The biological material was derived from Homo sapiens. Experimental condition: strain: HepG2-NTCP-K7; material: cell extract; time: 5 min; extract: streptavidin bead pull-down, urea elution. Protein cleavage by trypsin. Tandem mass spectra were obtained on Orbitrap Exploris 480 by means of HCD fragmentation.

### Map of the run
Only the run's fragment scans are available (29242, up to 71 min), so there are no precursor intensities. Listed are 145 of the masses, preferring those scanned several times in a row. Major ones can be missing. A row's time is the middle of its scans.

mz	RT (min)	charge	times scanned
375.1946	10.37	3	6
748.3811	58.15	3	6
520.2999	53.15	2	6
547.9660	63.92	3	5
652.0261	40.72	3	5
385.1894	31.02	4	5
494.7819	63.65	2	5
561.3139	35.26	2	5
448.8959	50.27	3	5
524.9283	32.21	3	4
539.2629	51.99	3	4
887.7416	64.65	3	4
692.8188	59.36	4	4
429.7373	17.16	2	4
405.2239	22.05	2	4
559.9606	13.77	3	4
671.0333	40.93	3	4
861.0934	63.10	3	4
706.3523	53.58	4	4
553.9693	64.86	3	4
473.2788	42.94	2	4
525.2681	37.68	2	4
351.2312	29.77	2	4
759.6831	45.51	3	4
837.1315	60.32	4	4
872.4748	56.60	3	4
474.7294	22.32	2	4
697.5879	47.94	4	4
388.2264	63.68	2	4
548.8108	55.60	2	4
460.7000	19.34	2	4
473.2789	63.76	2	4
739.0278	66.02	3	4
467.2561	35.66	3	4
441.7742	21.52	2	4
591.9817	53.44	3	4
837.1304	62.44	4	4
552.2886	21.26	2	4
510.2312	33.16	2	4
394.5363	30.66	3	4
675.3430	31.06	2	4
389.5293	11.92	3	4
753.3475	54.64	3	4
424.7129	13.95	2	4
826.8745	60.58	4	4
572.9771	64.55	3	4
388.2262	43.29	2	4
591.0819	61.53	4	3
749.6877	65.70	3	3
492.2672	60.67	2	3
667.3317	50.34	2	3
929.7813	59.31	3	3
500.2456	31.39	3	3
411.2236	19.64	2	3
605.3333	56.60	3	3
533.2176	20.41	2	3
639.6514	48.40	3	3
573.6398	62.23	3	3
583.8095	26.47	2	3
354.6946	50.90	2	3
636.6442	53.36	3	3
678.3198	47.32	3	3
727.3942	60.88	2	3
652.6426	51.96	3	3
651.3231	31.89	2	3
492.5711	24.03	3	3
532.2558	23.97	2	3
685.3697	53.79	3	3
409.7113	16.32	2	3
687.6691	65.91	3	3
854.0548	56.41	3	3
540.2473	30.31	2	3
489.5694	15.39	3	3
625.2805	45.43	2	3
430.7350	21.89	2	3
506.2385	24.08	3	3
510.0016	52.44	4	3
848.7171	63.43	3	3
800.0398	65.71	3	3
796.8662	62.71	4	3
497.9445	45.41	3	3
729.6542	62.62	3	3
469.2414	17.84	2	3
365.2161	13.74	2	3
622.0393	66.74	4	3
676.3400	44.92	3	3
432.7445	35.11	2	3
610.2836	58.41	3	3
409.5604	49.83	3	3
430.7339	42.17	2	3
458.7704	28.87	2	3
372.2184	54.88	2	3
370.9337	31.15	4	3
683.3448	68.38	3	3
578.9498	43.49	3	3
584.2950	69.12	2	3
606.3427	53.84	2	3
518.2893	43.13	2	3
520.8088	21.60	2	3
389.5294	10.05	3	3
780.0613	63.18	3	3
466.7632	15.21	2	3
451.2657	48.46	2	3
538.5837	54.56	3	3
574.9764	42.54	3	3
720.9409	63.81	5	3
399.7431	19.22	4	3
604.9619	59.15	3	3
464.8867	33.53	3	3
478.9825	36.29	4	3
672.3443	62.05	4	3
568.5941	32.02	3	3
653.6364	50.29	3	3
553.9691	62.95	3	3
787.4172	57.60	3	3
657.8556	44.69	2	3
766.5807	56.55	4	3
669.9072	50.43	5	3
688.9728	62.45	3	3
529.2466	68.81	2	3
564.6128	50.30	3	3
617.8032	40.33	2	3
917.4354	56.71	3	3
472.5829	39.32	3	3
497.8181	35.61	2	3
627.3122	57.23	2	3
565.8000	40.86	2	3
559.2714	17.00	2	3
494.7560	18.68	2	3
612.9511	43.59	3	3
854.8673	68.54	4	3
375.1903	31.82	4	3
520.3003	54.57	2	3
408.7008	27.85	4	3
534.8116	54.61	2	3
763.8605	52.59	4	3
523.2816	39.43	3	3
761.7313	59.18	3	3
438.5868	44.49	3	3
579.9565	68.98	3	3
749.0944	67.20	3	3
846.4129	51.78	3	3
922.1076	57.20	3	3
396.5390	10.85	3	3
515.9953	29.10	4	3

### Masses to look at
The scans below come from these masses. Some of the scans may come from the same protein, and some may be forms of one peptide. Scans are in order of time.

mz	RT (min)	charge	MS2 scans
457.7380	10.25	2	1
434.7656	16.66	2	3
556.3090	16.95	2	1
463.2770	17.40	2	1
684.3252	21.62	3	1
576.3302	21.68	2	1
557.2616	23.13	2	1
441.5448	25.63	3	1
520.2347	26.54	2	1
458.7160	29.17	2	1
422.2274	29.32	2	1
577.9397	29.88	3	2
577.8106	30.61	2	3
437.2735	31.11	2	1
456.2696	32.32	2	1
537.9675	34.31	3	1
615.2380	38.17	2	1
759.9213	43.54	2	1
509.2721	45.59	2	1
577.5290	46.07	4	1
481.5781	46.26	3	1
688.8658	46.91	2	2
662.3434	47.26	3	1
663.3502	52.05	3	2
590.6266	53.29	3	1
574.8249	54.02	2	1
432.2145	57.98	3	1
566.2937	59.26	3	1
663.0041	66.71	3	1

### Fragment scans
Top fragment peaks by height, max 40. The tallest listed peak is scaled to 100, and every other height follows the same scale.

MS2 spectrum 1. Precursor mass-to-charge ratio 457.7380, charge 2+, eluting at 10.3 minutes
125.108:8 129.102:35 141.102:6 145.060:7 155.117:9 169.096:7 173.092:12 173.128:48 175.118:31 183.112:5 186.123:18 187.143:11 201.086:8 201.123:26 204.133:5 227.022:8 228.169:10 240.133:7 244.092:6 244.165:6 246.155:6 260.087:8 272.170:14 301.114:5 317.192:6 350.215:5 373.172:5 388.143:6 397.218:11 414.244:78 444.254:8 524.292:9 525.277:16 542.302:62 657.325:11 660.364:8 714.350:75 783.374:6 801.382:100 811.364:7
ID: LSGDQPAAR (prob. 99%)
Source protein: Treacle protein (TCOF1, Q13428)
Peak labels:
175.12  y1
246.16  y2
317.19  y3
414.24  y4
542.30  y5
657.33  y6
714.35  y7
801.38  y8
201.12  b2
373.17  b4
397.22  y4-NH3
525.28  y5-NH3
783.37  y8-H2O
183.11  b2-H2O
240.13  b3-H2O
173.13  a2
141.10  internal PA-CO
145.06  internal SG
169.10  internal PA
244.09  internal DQ
260.09  internal SGD
301.11  internal GDQ
388.14  internal SGDQ

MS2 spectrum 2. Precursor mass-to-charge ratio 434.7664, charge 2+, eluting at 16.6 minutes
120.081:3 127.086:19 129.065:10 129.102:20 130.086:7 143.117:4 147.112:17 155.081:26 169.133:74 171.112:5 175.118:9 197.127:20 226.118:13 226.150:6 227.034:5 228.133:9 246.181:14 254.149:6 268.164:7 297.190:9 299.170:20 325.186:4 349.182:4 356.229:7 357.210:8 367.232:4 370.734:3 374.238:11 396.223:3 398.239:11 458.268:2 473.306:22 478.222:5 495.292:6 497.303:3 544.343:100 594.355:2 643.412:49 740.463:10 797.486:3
ID: AGPVAVQVK (prob. 99%)
Source protein: Treacle protein (TCOF1, Q13428)
Peak labels:
147.11  y1
246.18  y2
374.24  y3
473.31  y4
544.34  y5
643.41  y6
740.46  y7
370.73  y7 2+
797.49  y8
129.07  b2
226.12  b3
325.19  b4
396.22  b5
495.29  b6
129.10  y1-H2O
130.09  y1-NH3
356.23  y3-H2O
357.21  y3-NH3
297.19  a4
127.09  internal GP-CO
143.12  internal VA-CO
155.08  internal GP
169.13  internal PV-CO
171.11  internal VA
197.13  internal PV
228.13  internal VQ
254.15  internal GPV
268.16  internal PVA
299.17  internal AVQ
367.23  internal PVAV
398.24  internal VAVQ
594.36  internal PVAVQV

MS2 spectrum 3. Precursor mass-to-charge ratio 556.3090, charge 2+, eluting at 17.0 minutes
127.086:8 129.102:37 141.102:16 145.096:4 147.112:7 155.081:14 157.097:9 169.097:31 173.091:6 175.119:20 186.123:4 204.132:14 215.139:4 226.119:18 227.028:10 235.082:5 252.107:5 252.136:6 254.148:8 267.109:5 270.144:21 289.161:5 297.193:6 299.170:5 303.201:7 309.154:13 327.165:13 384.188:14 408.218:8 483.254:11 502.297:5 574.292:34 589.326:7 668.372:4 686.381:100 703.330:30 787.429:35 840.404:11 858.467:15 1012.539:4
ID: VGPATPSAQVGK (prob. 99%)
Source protein: Treacle protein (TCOF1, Q13428)
Peak labels:
147.11  y1
204.13  y2
303.20  y3
502.30  y5
589.33  y6
686.38  y7
787.43  y8
858.47  y9
1012.54  y11
157.10  b2
254.15  b3
186.12  y2-H2O
668.37  y7-H2O
408.22  b5-H2O
129.10  a2
127.09  internal GP-CO
141.10  internal PA-CO
145.10  internal AT-CO
155.08  internal GP
169.10  internal PA
173.09  internal AT
226.12  internal GPA
252.14  internal PAT-H2O
270.14  internal PAT
299.17  internal AQV
327.17  internal GPAT
384.19  internal PSAQ
483.25  internal PSAQV

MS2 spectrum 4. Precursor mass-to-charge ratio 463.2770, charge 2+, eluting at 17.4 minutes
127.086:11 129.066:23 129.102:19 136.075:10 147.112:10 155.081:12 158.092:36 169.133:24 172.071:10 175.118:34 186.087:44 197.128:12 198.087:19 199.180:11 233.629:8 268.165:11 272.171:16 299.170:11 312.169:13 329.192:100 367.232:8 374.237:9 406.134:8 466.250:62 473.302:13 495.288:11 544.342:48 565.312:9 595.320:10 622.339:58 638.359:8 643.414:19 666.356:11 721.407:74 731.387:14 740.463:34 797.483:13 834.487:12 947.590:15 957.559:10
Relative to scan 2, this peptide measures about 57.02 Da heavier. Recurring here: scan 2's y1, y3, y4, y5, y6, y7 and y8. Shifted by that mass: that scan's b2 to 186.09.
ID: [Carbamidomethyl]-AGPVAVQVK (prob. 85%)
Source protein: Treacle protein (TCOF1, Q13428)
Peak labels:
147.11  y1
374.24  y3
473.30  y4
544.34  y5
643.41  y6
740.46  y7
797.48  y8
129.07  b1
186.09  b2
129.10  y1-H2O
158.09  a2
268.17  internal PVA
299.17  internal AVQ
367.23  internal PVAV
495.29  internal PVAVQ

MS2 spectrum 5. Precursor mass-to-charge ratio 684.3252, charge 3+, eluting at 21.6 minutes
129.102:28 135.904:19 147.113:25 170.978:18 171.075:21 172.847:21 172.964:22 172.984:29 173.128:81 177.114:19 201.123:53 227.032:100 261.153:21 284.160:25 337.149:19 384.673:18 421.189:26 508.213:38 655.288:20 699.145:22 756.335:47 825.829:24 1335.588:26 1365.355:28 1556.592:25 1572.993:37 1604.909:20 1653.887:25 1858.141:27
ID: LSTSGNRPPANAETFSC[Carbamidomethyl]NK (prob. 90%)
Source protein: Structural maintenance of chromosomes flexible hinge domain-containing protein 1 (SMCHD1, A6NHR9)
Peak labels:
147.11  y1
261.15  y2
421.19  y3
508.21  y4
655.29  y5
756.34  y6
1335.59  y12
201.12  b2
129.10  y1-H2O
284.16  b3-H2O
173.13  a2

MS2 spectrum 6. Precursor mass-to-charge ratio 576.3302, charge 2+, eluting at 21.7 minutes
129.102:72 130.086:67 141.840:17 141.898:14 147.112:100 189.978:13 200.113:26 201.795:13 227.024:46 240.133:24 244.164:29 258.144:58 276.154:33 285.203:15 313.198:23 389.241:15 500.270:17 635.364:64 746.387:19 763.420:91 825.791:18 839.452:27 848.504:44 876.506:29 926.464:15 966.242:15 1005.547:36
ID: [Carbamyl]-RLPPQQIEK (prob. 85%)
Source protein: F-actin-capping protein subunit beta (CAPZB, P47756)
Peak labels:
147.11  y1
276.15  y2
389.24  y3
839.45  y7
200.11  b1
313.20  b2
635.36  b5
763.42  b6
876.51  b7
1005.55  b8
129.10  y1-H2O
130.09  y1-NH3
258.14  y2-H2O
500.27  y4-NH3
746.39  b6-NH3
285.20  a2
848.50  a7

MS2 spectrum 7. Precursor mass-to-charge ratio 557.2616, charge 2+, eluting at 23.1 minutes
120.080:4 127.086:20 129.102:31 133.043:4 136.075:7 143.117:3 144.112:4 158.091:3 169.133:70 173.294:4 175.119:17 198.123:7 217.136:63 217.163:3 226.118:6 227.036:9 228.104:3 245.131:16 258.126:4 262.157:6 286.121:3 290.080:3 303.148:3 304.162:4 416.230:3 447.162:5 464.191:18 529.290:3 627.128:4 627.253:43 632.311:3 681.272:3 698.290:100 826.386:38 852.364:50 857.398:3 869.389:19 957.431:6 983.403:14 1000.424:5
ID: LMK[Carbamyl]AYC[Carbamidomethyl]ER (prob. 90%)
Source protein: Small ubiquitin-related modifier 2 (SUMO2, P61956) (or a close relative)
Peak labels:
175.12  y1
304.16  y2
464.19  y3
627.25  y4
698.29  y5
869.39  y6
1000.42  y7
245.13  b2
416.23  b3
158.09  y1-NH3
447.16  y3-NH3
852.36  y6-NH3
983.40  y7-NH3
217.14  a2
290.08  internal C[Carbamidomethyl]E
303.15  internal MK[Carbamyl]
133.04  imm(C(cam))
136.08  imm(Y)

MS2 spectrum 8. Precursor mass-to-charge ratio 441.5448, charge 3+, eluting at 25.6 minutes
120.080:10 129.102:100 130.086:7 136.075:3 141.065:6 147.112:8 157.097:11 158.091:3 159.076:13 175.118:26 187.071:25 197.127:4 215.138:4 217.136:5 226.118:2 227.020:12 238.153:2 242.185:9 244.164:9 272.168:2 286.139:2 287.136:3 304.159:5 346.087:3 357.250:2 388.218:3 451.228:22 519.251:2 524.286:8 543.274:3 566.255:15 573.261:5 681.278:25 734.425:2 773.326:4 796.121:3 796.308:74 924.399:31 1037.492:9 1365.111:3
ID: VGELKDDDFER (prob. 99%)
Source protein: Dual specificity mitogen-activated protein kinase kinase 2 (MAP2K2, P36507)
Peak labels:
175.12  y1
304.16  y2
451.23  y3
226.12  y3 2+
566.26  y4
681.28  y5
796.31  y6
924.40  y7
1037.49  y8
519.25  y8 2+
157.10  b2
286.14  b3
158.09  y1-NH3
287.14  y2-NH3
129.10  a2
159.08  internal GE-CO
187.07  internal GE
242.19  internal LK
346.09  internal DDD
120.08  imm(F)

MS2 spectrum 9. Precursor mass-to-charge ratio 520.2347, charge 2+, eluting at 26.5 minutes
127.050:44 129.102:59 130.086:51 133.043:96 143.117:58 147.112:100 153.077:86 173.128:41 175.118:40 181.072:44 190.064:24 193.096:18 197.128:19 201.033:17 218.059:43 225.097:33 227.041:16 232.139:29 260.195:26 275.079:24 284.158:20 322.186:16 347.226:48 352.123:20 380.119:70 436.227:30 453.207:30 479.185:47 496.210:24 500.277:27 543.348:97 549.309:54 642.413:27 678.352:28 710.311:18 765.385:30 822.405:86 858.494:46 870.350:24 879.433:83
ID: C[Carbamidomethyl]GGSELNFR (prob. 99%)
Source protein: WD repeat-containing protein 75 (WDR75, Q8IWA0)
Peak labels:
175.12  y1
322.19  y2
436.23  y3
549.31  y4
678.35  y5
765.39  y6
822.41  y7
879.43  y8
218.06  b2
275.08  b3
133.04  a1
190.06  a2

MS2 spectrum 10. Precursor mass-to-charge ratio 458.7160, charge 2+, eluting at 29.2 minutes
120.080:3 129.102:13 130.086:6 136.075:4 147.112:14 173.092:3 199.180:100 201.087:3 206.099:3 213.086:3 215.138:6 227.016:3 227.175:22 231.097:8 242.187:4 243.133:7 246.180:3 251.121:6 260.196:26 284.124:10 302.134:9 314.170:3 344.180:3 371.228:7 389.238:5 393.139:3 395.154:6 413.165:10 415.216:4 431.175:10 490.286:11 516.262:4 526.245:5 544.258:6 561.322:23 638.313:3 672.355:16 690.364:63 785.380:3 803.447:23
ID: MFYNDVK (prob. 80%)
Source protein: Structural maintenance of chromosomes flexible hinge domain-containing protein 1 (SMCHD1, A6NHR9), if the peptide is right
Peak labels:
147.11  y1
246.18  y2
638.31  y5
785.38  y6
129.10  y1-H2O
130.09  y1-NH3
344.18  y3-NH3
251.12  a2
120.08  imm(F)
136.08  imm(Y)

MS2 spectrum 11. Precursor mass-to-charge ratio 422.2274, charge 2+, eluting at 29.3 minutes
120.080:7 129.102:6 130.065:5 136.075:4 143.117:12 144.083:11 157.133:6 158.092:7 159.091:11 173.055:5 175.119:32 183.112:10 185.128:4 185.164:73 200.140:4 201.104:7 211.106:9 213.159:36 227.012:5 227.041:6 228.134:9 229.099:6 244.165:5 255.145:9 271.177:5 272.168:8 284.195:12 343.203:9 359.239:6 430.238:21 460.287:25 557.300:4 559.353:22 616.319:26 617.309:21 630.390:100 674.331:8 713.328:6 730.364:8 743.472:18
ID: LNWSAPR (prob. 99%)
Source protein: Translation initiation factor eIF2 assembly protein (CDC123, O75794)
Peak labels:
175.12  y1
272.17  y2
343.20  y3
430.24  y4
616.32  y5
730.36  y6
228.13  b2
158.09  y1-NH3
255.15  y2-NH3
713.33  y6-NH3
211.11  b2-NH3
200.14  a2
159.09  imm(W)

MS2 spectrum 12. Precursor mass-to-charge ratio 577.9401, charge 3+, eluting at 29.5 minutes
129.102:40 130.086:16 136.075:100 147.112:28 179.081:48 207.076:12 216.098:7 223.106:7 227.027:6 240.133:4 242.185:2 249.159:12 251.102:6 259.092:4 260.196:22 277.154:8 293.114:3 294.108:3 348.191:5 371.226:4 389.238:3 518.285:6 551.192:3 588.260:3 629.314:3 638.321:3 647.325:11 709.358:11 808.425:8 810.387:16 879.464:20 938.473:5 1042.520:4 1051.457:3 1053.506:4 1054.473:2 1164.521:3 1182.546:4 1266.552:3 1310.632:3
ID: [Carbamyl]-YSQKEDKYEEEIK (prob. 85%)
Source protein: Tropomyosin alpha-3 chain (TPM3, P06753)
Peak labels:
147.11  y1
260.20  y2
389.24  y3
518.29  y4
647.33  y5
810.39  y6
938.47  y7
1053.51  y8
1182.55  y9
1310.63  y10
207.08  b1
294.11  b2
129.10  y1-H2O
130.09  y1-NH3
242.19  y2-H2O
371.23  y3-H2O
629.31  y5-H2O
1164.52  y9-H2O
179.08  a1
216.10  internal SQ
259.09  internal EE
293.11  internal YE
136.08  imm(Y)

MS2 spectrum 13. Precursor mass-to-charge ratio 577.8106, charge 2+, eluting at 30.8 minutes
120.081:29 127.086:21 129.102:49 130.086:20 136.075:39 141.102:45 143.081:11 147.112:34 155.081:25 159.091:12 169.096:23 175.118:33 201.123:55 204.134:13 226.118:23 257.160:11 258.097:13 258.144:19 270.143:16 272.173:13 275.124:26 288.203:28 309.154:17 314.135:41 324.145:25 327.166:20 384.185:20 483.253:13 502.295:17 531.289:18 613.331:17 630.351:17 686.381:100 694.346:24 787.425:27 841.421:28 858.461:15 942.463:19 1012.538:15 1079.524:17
Against scan 3, the neutral mass is about 43.00 Da heavier. The peaks in common include scan 3's y1, y2, y5, y7, y8, y9 and y11.
ID: [Carbamyl]-VGPATPSAQVGK (prob. 90%)
Source protein: Treacle protein (TCOF1, Q13428)
Peak labels:
147.11  y1
204.13  y2
502.30  y5
686.38  y7
787.43  y8
858.46  y9
1012.54  y11
143.08  b1
129.10  y1-H2O
130.09  y1-NH3
226.12  internal GPA
270.14  internal PAT
327.17  internal GPAT
384.19  internal PSAQ
483.25  internal PSAQV

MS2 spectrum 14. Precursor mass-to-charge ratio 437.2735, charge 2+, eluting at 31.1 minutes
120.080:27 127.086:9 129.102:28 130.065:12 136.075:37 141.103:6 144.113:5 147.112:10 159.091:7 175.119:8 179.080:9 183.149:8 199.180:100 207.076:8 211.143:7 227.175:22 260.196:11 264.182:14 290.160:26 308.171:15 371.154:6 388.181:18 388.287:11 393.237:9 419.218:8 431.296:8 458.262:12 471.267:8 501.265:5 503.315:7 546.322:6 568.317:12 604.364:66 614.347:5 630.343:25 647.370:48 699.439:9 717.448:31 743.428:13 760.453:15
ID: ILTDK[Carbamyl]LK (prob. 90%)
Source protein: Tropomyosin alpha-3 chain (TPM3, P06753)
Peak labels:
147.11  y1
260.20  y2
431.30  y3
546.32  y4
647.37  y5
760.45  y6
227.18  b2
614.35  b5
129.10  y1-H2O
630.34  y5-NH3
743.43  y6-NH3
199.18  a2
388.18  internal TDK[Carbamyl]
501.27  internal LTDK[Carbamyl]

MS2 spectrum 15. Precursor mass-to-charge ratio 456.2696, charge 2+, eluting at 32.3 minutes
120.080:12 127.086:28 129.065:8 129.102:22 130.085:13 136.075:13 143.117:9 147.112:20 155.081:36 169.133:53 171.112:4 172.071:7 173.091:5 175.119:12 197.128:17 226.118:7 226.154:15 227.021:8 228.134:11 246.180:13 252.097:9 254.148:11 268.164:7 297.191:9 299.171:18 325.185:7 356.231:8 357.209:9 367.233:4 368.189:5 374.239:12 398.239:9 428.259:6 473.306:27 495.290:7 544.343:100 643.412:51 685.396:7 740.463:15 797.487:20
Against scan 4, the neutral mass is about 14.01 Da lighter. Recurring here: that scan's y1, y3, y4, y5, y6, y7 and y8. Shifted by that mass: that scan's b2 to 172.07.
ID: [Carbamyl]-AGPVAVQVK (prob. 90%)
Source protein: Treacle protein (TCOF1, Q13428)
Peak labels:
147.11  y1
246.18  y2
374.24  y3
473.31  y4
544.34  y5
643.41  y6
740.46  y7
797.49  y8
172.07  b2
368.19  b4
129.10  y1-H2O
130.09  y1-NH3
357.21  y3-NH3
127.09  internal GP-CO
143.12  internal VA-CO
155.08  internal GP
169.13  internal PV-CO
171.11  internal VA
197.13  internal PV
228.13  internal VQ
254.15  internal GPV
268.16  internal PVA
299.17  internal AVQ
325.19  internal GPVA
367.23  internal PVAV
398.24  internal VAVQ
495.29  internal PVAVQ

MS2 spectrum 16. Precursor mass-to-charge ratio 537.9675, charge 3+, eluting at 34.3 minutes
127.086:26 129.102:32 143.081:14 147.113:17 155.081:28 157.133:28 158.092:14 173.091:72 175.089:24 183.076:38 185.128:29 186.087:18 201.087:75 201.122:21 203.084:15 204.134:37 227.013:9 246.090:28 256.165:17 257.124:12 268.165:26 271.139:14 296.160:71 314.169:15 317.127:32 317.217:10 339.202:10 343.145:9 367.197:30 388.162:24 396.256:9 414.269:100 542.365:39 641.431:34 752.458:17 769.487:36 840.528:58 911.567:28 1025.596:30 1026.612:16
ID: EALAAMNAAQVKPLGK (prob. 99%)
Source protein: Treacle protein (TCOF1, Q13428)
Peak labels:
147.11  y1
204.13  y2
317.22  y3
414.27  y4
542.37  y5
641.43  y6
769.49  y7
840.53  y8
911.57  y9
201.09  b2
314.17  b3
129.10  y1-H2O
752.46  y7-NH3
183.08  b2-H2O
296.16  b3-H2O
367.20  b4-H2O
173.09  a2
143.08  internal AA
157.13  internal AL-CO
158.09  internal NA-CO
175.09  internal AM-CO
185.13  internal AL
186.09  internal NA
203.08  internal AM
246.09  internal MN
256.17  internal ALA
257.12  internal NAA
268.17  internal PLG
271.14  internal AAQ
317.13  internal AMN
388.16  internal AAMN

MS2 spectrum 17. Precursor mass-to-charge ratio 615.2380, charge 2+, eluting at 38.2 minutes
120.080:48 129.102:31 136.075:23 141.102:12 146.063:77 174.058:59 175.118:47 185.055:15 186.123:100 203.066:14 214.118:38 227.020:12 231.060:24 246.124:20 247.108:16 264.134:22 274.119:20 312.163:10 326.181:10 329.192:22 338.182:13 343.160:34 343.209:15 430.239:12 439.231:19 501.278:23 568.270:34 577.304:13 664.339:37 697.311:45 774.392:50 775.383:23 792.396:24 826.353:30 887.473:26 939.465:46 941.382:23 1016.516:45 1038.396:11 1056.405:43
ID: [Acetyl]-MDDEEETYR (prob. 90%)
Source protein: DNA-directed RNA polymerases I, II, and III subunit RPABC1 (POLR2E, P19388)
Peak labels:
175.12  y1
338.18  y2
439.23  y3
568.27  y4
697.31  y5
826.35  y6
941.38  y7
1056.41  y8
174.06  b1
1038.40  y8-H2O
146.06  a1
136.08  imm(Y)

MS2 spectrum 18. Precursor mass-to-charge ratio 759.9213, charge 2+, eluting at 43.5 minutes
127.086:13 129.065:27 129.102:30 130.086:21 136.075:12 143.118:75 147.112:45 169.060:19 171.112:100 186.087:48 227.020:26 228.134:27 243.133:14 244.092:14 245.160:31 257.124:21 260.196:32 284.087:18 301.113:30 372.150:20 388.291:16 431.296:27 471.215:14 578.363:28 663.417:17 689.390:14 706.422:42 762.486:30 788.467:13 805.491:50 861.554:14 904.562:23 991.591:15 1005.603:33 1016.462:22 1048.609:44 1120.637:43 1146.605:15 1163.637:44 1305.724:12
ID: VAGQDGSVVQFK[Carbamyl]IK (prob. 90%)
Source protein: Small ubiquitin-related modifier 2 (SUMO2, P61956) (or a close relative)
Peak labels:
147.11  y1
260.20  y2
431.30  y3
578.36  y4
706.42  y5
805.49  y6
904.56  y7
991.59  y8
1048.61  y9
1163.64  y10
171.11  b2
228.13  b3
471.22  b5
129.10  y1-H2O
130.09  y1-NH3
689.39  y5-NH3
788.47  y6-NH3
1146.61  y10-NH3
143.12  a2
129.07  internal AG
186.09  internal GQ
244.09  internal QD
257.12  internal AGQ
301.11  internal GQD
372.15  internal AGQD

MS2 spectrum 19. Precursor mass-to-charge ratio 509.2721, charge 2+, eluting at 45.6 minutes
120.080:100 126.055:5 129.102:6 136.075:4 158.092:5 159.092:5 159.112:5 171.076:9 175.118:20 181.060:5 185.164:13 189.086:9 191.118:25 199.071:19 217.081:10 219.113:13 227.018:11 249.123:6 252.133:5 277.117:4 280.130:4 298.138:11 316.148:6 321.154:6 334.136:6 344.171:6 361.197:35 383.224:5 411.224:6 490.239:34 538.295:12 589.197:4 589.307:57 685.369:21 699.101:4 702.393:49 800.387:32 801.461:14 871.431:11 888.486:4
ID: ESVLVEWR (prob. 99%)
Source protein: WD repeat-containing protein 75 (WDR75, Q8IWA0)
Peak labels:
175.12  y1
361.20  y2
490.24  y3
589.31  y4
702.39  y5
801.46  y6
888.49  y7
217.08  b2
316.15  b3
158.09  y1-NH3
344.17  y2-NH3
685.37  y5-NH3
199.07  b2-H2O
298.14  b3-H2O
411.22  b4-H2O
189.09  a2
159.09  imm(W)

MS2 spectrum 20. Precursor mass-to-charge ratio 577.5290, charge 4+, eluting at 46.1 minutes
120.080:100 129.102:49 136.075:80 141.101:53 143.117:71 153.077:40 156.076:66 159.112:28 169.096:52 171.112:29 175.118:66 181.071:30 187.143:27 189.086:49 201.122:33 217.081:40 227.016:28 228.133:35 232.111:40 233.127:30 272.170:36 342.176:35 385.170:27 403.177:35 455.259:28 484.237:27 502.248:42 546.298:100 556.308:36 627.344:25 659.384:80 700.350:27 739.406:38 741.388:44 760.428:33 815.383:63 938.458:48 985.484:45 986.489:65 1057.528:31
ID: [Carbamyl]-HC[Carbamidomethyl]VTFVLHEEDHTLGNSLR (prob. 40%)
Source protein: DNA-directed RNA polymerases I and III subunit RPAC2 (POLR1D, P0DPB6), if the peptide is right
Peak labels:
175.12  y1
546.30  y5
659.38  y6
760.43  y7
181.07  b1
153.08  a1
120.08  imm(F)

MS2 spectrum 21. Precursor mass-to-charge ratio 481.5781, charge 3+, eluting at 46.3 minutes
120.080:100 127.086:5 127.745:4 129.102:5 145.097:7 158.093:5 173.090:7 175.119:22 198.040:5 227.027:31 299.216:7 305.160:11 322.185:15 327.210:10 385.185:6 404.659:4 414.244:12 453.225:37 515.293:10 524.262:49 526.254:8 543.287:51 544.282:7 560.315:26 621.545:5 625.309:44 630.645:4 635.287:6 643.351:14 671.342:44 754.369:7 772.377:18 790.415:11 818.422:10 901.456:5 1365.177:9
ID: [Carbamidomethyl]-RISEQFTAMFR (prob. 75%)
Source protein: Tubulin beta-4B chain (TUBB4B, P68371) (or a close relative), if the peptide is right
Peak labels:
175.12  y1
322.19  y2
453.23  y3
524.26  y4
625.31  y5
772.38  y6
327.21  b2
414.24  b3
543.29  b4
671.34  b5
158.09  y1-NH3
305.16  y2-NH3
754.37  y6-H2O
526.25  b4-NH3
901.46  b7-H2O
299.22  a2
515.29  a4
643.35  a5
145.10  internal TA-CO
173.09  internal TA
120.08  imm(F)

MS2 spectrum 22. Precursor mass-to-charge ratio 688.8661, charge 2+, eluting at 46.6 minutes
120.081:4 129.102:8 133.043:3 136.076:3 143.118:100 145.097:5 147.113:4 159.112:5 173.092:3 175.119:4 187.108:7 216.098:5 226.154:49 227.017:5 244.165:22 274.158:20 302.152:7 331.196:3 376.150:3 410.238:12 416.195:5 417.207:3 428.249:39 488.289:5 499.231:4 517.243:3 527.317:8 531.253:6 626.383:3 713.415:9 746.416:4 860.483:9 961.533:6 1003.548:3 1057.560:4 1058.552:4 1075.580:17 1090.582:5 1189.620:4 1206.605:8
ID: [Carbamidomethyl]-IMNTFSVVPSPK (prob. 85%)
Source protein: Tubulin beta-4B chain (TUBB4B, P68371) (or a close relative)
Peak labels:
147.11  y1
244.17  y2
331.20  y3
428.25  y4
527.32  y5
626.38  y6
713.42  y7
860.48  y8
961.53  y9
1075.58  y10
1206.61  y11
302.15  b2
416.20  b3
517.24  b4
129.10  y1-H2O
226.15  y2-H2O
410.24  y4-H2O
1057.56  y10-H2O
1058.55  y10-NH3
499.23  b4-H2O
143.12  a1
274.16  a2
159.11  internal SV-CO
187.11  internal SV
216.10  internal NT
120.08  imm(F)

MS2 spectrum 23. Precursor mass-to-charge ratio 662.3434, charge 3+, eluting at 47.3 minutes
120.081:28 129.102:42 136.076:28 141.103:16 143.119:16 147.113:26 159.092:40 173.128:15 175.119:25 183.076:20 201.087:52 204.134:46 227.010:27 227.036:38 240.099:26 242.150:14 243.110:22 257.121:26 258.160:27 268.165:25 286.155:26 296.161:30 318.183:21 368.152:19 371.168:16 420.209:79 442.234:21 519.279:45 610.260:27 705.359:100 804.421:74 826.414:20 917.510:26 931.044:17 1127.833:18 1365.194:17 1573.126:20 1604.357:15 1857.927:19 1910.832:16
ID: EAIQQQQNQLVWVSEGK (prob. 99%)
Source protein: Tight junction protein 1 (TJP1, Q07157)
Peak labels:
147.11  y1
204.13  y2
420.21  y4
519.28  y5
705.36  y6
804.42  y7
917.51  y8
201.09  b2
442.23  b4
826.41  b7
129.10  y1-H2O
183.08  b2-H2O
296.16  b3-H2O
242.15  internal IQ
243.11  internal QN
258.16  internal VW-CO
286.16  internal VW
371.17  internal QQN
159.09  imm(W)

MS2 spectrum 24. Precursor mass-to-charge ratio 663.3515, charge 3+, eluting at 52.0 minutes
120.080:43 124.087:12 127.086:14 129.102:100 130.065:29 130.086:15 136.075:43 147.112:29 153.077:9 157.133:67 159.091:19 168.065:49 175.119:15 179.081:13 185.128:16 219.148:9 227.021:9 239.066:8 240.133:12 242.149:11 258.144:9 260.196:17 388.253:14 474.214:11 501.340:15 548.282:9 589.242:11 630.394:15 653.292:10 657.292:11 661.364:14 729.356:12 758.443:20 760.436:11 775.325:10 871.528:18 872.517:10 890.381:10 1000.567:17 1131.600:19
ID: ALK[Carbamyl]DEEKMELQEIQLK (prob. 60%); or ALKDEEK[Carbamyl]MELQEIQLK (prob. 25%)
The fragments leave the site open.
Source protein: Tropomyosin alpha-3 chain (TPM3, P06753)
Peak labels for the first candidate:
147.11  y1
260.20  y2
388.25  y3
501.34  y4
630.39  y5
758.44  y6
871.53  y7
1000.57  y8
1131.60  y9
185.13  b2
729.36  b6
129.10  y1-H2O
130.09  y1-NH3
157.13  a2

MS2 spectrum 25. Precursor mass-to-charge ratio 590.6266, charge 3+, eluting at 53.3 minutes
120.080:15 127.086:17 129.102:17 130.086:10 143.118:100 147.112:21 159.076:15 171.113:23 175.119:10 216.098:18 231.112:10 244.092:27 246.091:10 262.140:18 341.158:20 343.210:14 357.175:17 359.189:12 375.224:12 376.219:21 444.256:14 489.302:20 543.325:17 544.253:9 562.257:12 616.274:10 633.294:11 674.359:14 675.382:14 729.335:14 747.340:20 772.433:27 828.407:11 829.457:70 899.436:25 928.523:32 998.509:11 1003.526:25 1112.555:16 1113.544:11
ID: GLNELMNVC[Carbamidomethyl]QHVLDK (prob. 99%)
Source protein: DNA-directed RNA polymerases I and III subunit RPAC2 (POLR1D, P0DPB6)
Peak labels:
147.11  y1
262.14  y2
375.22  y3
899.44  y7
998.51  y8
1112.56  y9
171.11  b2
129.10  y1-H2O
130.09  y1-NH3
143.12  a2
357.18  internal LNE

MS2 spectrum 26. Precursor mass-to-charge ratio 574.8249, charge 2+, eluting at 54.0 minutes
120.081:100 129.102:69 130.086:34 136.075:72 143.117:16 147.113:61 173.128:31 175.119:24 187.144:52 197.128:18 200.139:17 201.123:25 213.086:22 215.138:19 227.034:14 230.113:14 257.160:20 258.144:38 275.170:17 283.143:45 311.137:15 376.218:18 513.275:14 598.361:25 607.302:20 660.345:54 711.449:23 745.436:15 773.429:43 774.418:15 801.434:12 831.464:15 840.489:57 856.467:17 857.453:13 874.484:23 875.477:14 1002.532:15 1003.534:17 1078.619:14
ID: [Carbamyl]-RLEAFLTQK (prob. 55%)
Source protein: Dual specificity mitogen-activated protein kinase kinase 2 (MAP2K2, P36507) (or a close relative), if the peptide is right
Peak labels:
147.11  y1
275.17  y2
376.22  y3
513.28  b4
660.35  b5
773.43  b6
874.48  b7
1002.53  b8
129.10  y1-H2O
130.09  y1-NH3
257.16  y2-H2O
258.14  y2-NH3
856.47  b7-H2O
857.45  b7-NH3
745.44  a6
120.08  imm(F)
1003.53  b8 M+1

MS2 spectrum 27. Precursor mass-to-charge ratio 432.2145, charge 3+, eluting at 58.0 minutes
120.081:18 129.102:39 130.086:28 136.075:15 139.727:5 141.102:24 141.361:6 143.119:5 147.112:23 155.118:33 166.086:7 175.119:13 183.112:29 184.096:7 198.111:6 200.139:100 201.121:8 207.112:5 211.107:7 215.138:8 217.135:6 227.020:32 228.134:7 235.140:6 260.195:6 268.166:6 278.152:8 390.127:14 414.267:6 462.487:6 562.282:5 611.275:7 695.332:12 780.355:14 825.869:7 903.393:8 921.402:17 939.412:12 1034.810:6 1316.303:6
ID: none found

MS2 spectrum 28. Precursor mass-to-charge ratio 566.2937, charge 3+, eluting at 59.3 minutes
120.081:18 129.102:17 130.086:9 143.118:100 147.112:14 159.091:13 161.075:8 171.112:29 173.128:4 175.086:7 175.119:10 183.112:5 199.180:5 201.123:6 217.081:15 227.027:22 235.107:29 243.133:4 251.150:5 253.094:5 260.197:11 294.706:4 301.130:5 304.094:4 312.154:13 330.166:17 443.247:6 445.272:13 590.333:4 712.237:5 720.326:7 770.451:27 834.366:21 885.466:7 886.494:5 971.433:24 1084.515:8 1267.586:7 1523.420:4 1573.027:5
ID: GLLSELLHNC[Carbamidomethyl]DGQLK (prob. 99%)
Source protein: Replication factor C subunit 3 (RFC3, P40938)
Peak labels:
147.11  y1
260.20  y2
445.27  y4
720.33  y6
834.37  y7
971.43  y8
1084.52  y9
171.11  b2
129.10  y1-H2O
130.09  y1-NH3
143.12  a2
173.13  internal LS-CO
183.11  internal LS-H2O
201.12  internal LS
217.08  internal SE
243.13  internal EL
251.15  internal LH
312.15  internal LSE-H2O
330.17  internal LSE
443.25  internal LLSE

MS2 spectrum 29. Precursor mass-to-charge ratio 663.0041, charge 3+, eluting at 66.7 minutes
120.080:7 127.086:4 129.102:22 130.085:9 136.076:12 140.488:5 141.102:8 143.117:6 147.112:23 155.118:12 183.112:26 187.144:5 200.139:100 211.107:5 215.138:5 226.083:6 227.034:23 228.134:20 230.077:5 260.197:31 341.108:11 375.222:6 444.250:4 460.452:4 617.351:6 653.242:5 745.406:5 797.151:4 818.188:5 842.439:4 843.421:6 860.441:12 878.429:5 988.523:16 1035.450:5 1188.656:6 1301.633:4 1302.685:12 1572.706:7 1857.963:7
ID: NLENDVNSLKDQLEDLK (prob. 99%)
Source protein: Rho-associated protein kinase 2 (ROCK2, O75116)
Peak labels:
147.11  y1
260.20  y2
375.22  y3
617.35  y5
745.41  y6
860.44  y7
988.52  y8
1188.66  y10
1302.69  y11
228.13  b2
129.10  y1-H2O
130.09  y1-NH3
843.42  y7-NH3
211.11  b2-NH3
200.14  a2
230.08  internal ND

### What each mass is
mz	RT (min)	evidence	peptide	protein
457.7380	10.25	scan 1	LSGDQPAAR	TCOF1
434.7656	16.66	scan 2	AGPVAVQVK	TCOF1
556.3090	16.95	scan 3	VGPATPSAQVGK	TCOF1
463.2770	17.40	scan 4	[Carbamidomethyl]-AGPVAVQVK	TCOF1
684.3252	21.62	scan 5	LSTSGNRPPANAETFSC[Carbamidomethyl]NK	SMCHD1
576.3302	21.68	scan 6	[Carbamyl]-RLPPQQIEK	CAPZB
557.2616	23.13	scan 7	LMK[Carbamyl]AYC[Carbamidomethyl]ER	SUMO2 (or a close relative)
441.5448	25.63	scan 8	VGELKDDDFER	MAP2K2
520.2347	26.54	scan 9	C[Carbamidomethyl]GGSELNFR	WDR75
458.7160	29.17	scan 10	MFYNDVK (uncertain)	SMCHD1, if the peptide is right
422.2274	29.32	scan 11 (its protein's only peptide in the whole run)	LNWSAPR	CDC123 (rests on one peptide)
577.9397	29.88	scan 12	[Carbamyl]-YSQKEDKYEEEIK	TPM3
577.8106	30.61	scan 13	[Carbamyl]-VGPATPSAQVGK	TCOF1
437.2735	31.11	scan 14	ILTDK[Carbamyl]LK	TPM3
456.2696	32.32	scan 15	[Carbamyl]-AGPVAVQVK	TCOF1
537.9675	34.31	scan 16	EALAAMNAAQVKPLGK	TCOF1
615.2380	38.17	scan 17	[Acetyl]-MDDEEETYR	POLR2E
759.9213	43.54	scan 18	VAGQDGSVVQFK[Carbamyl]IK	SUMO2 (or a close relative)
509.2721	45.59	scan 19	ESVLVEWR	WDR75
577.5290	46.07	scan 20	[Carbamyl]-HC[Carbamidomethyl]VTFVLHEEDHTLGNSLR (only a guess)	POLR1D, if the peptide is right
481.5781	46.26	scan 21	[Carbamidomethyl]-RISEQFTAMFR (uncertain)	TUBB4B (or a close relative), if the peptide is right
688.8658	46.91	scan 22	[Carbamidomethyl]-IMNTFSVVPSPK	TUBB4B (or a close relative)
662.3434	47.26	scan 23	EAIQQQQNQLVWVSEGK	TJP1
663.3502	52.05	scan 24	ALK[Carbamyl]DEEKMELQEIQLK (site uncertain)	TPM3
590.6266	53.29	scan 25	GLNELMNVC[Carbamidomethyl]QHVLDK	POLR1D
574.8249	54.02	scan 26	[Carbamyl]-RLEAFLTQK (uncertain)	MAP2K2 (or a close relative), if the peptide is right
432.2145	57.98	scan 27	no label	-
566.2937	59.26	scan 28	GLLSELLHNC[Carbamidomethyl]DGQLK	RFC3
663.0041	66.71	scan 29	NLENDVNSLKDQLEDLK	ROCK2

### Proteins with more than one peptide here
- Scans 1, 2, 3, 4, 13, 15 and 16: 4 peptides of Treacle protein (TCOF1, Q13428). These scans cover residues 487-502, 529-540, 592-600 and 1349-1357 of its 1488 residues.
- Scans 7 and 18: 2 peptides of Small ubiquitin-related modifier 2 (SUMO2, P61956). These scans cover residues 22-35 and 43-50 of its 95 residues. Each could also come from a close relative.
- Scans 9 and 19: 2 peptides of WD repeat-containing protein 75 (WDR75, Q8IWA0). These scans cover residues 12-20 and 269-276 of its 830 residues.
- Scans 12, 14 and 24: 3 peptides of Tropomyosin alpha-3 chain (TPM3, P06753). These scans cover residues 135-150 and 215-234 of its 285 residues.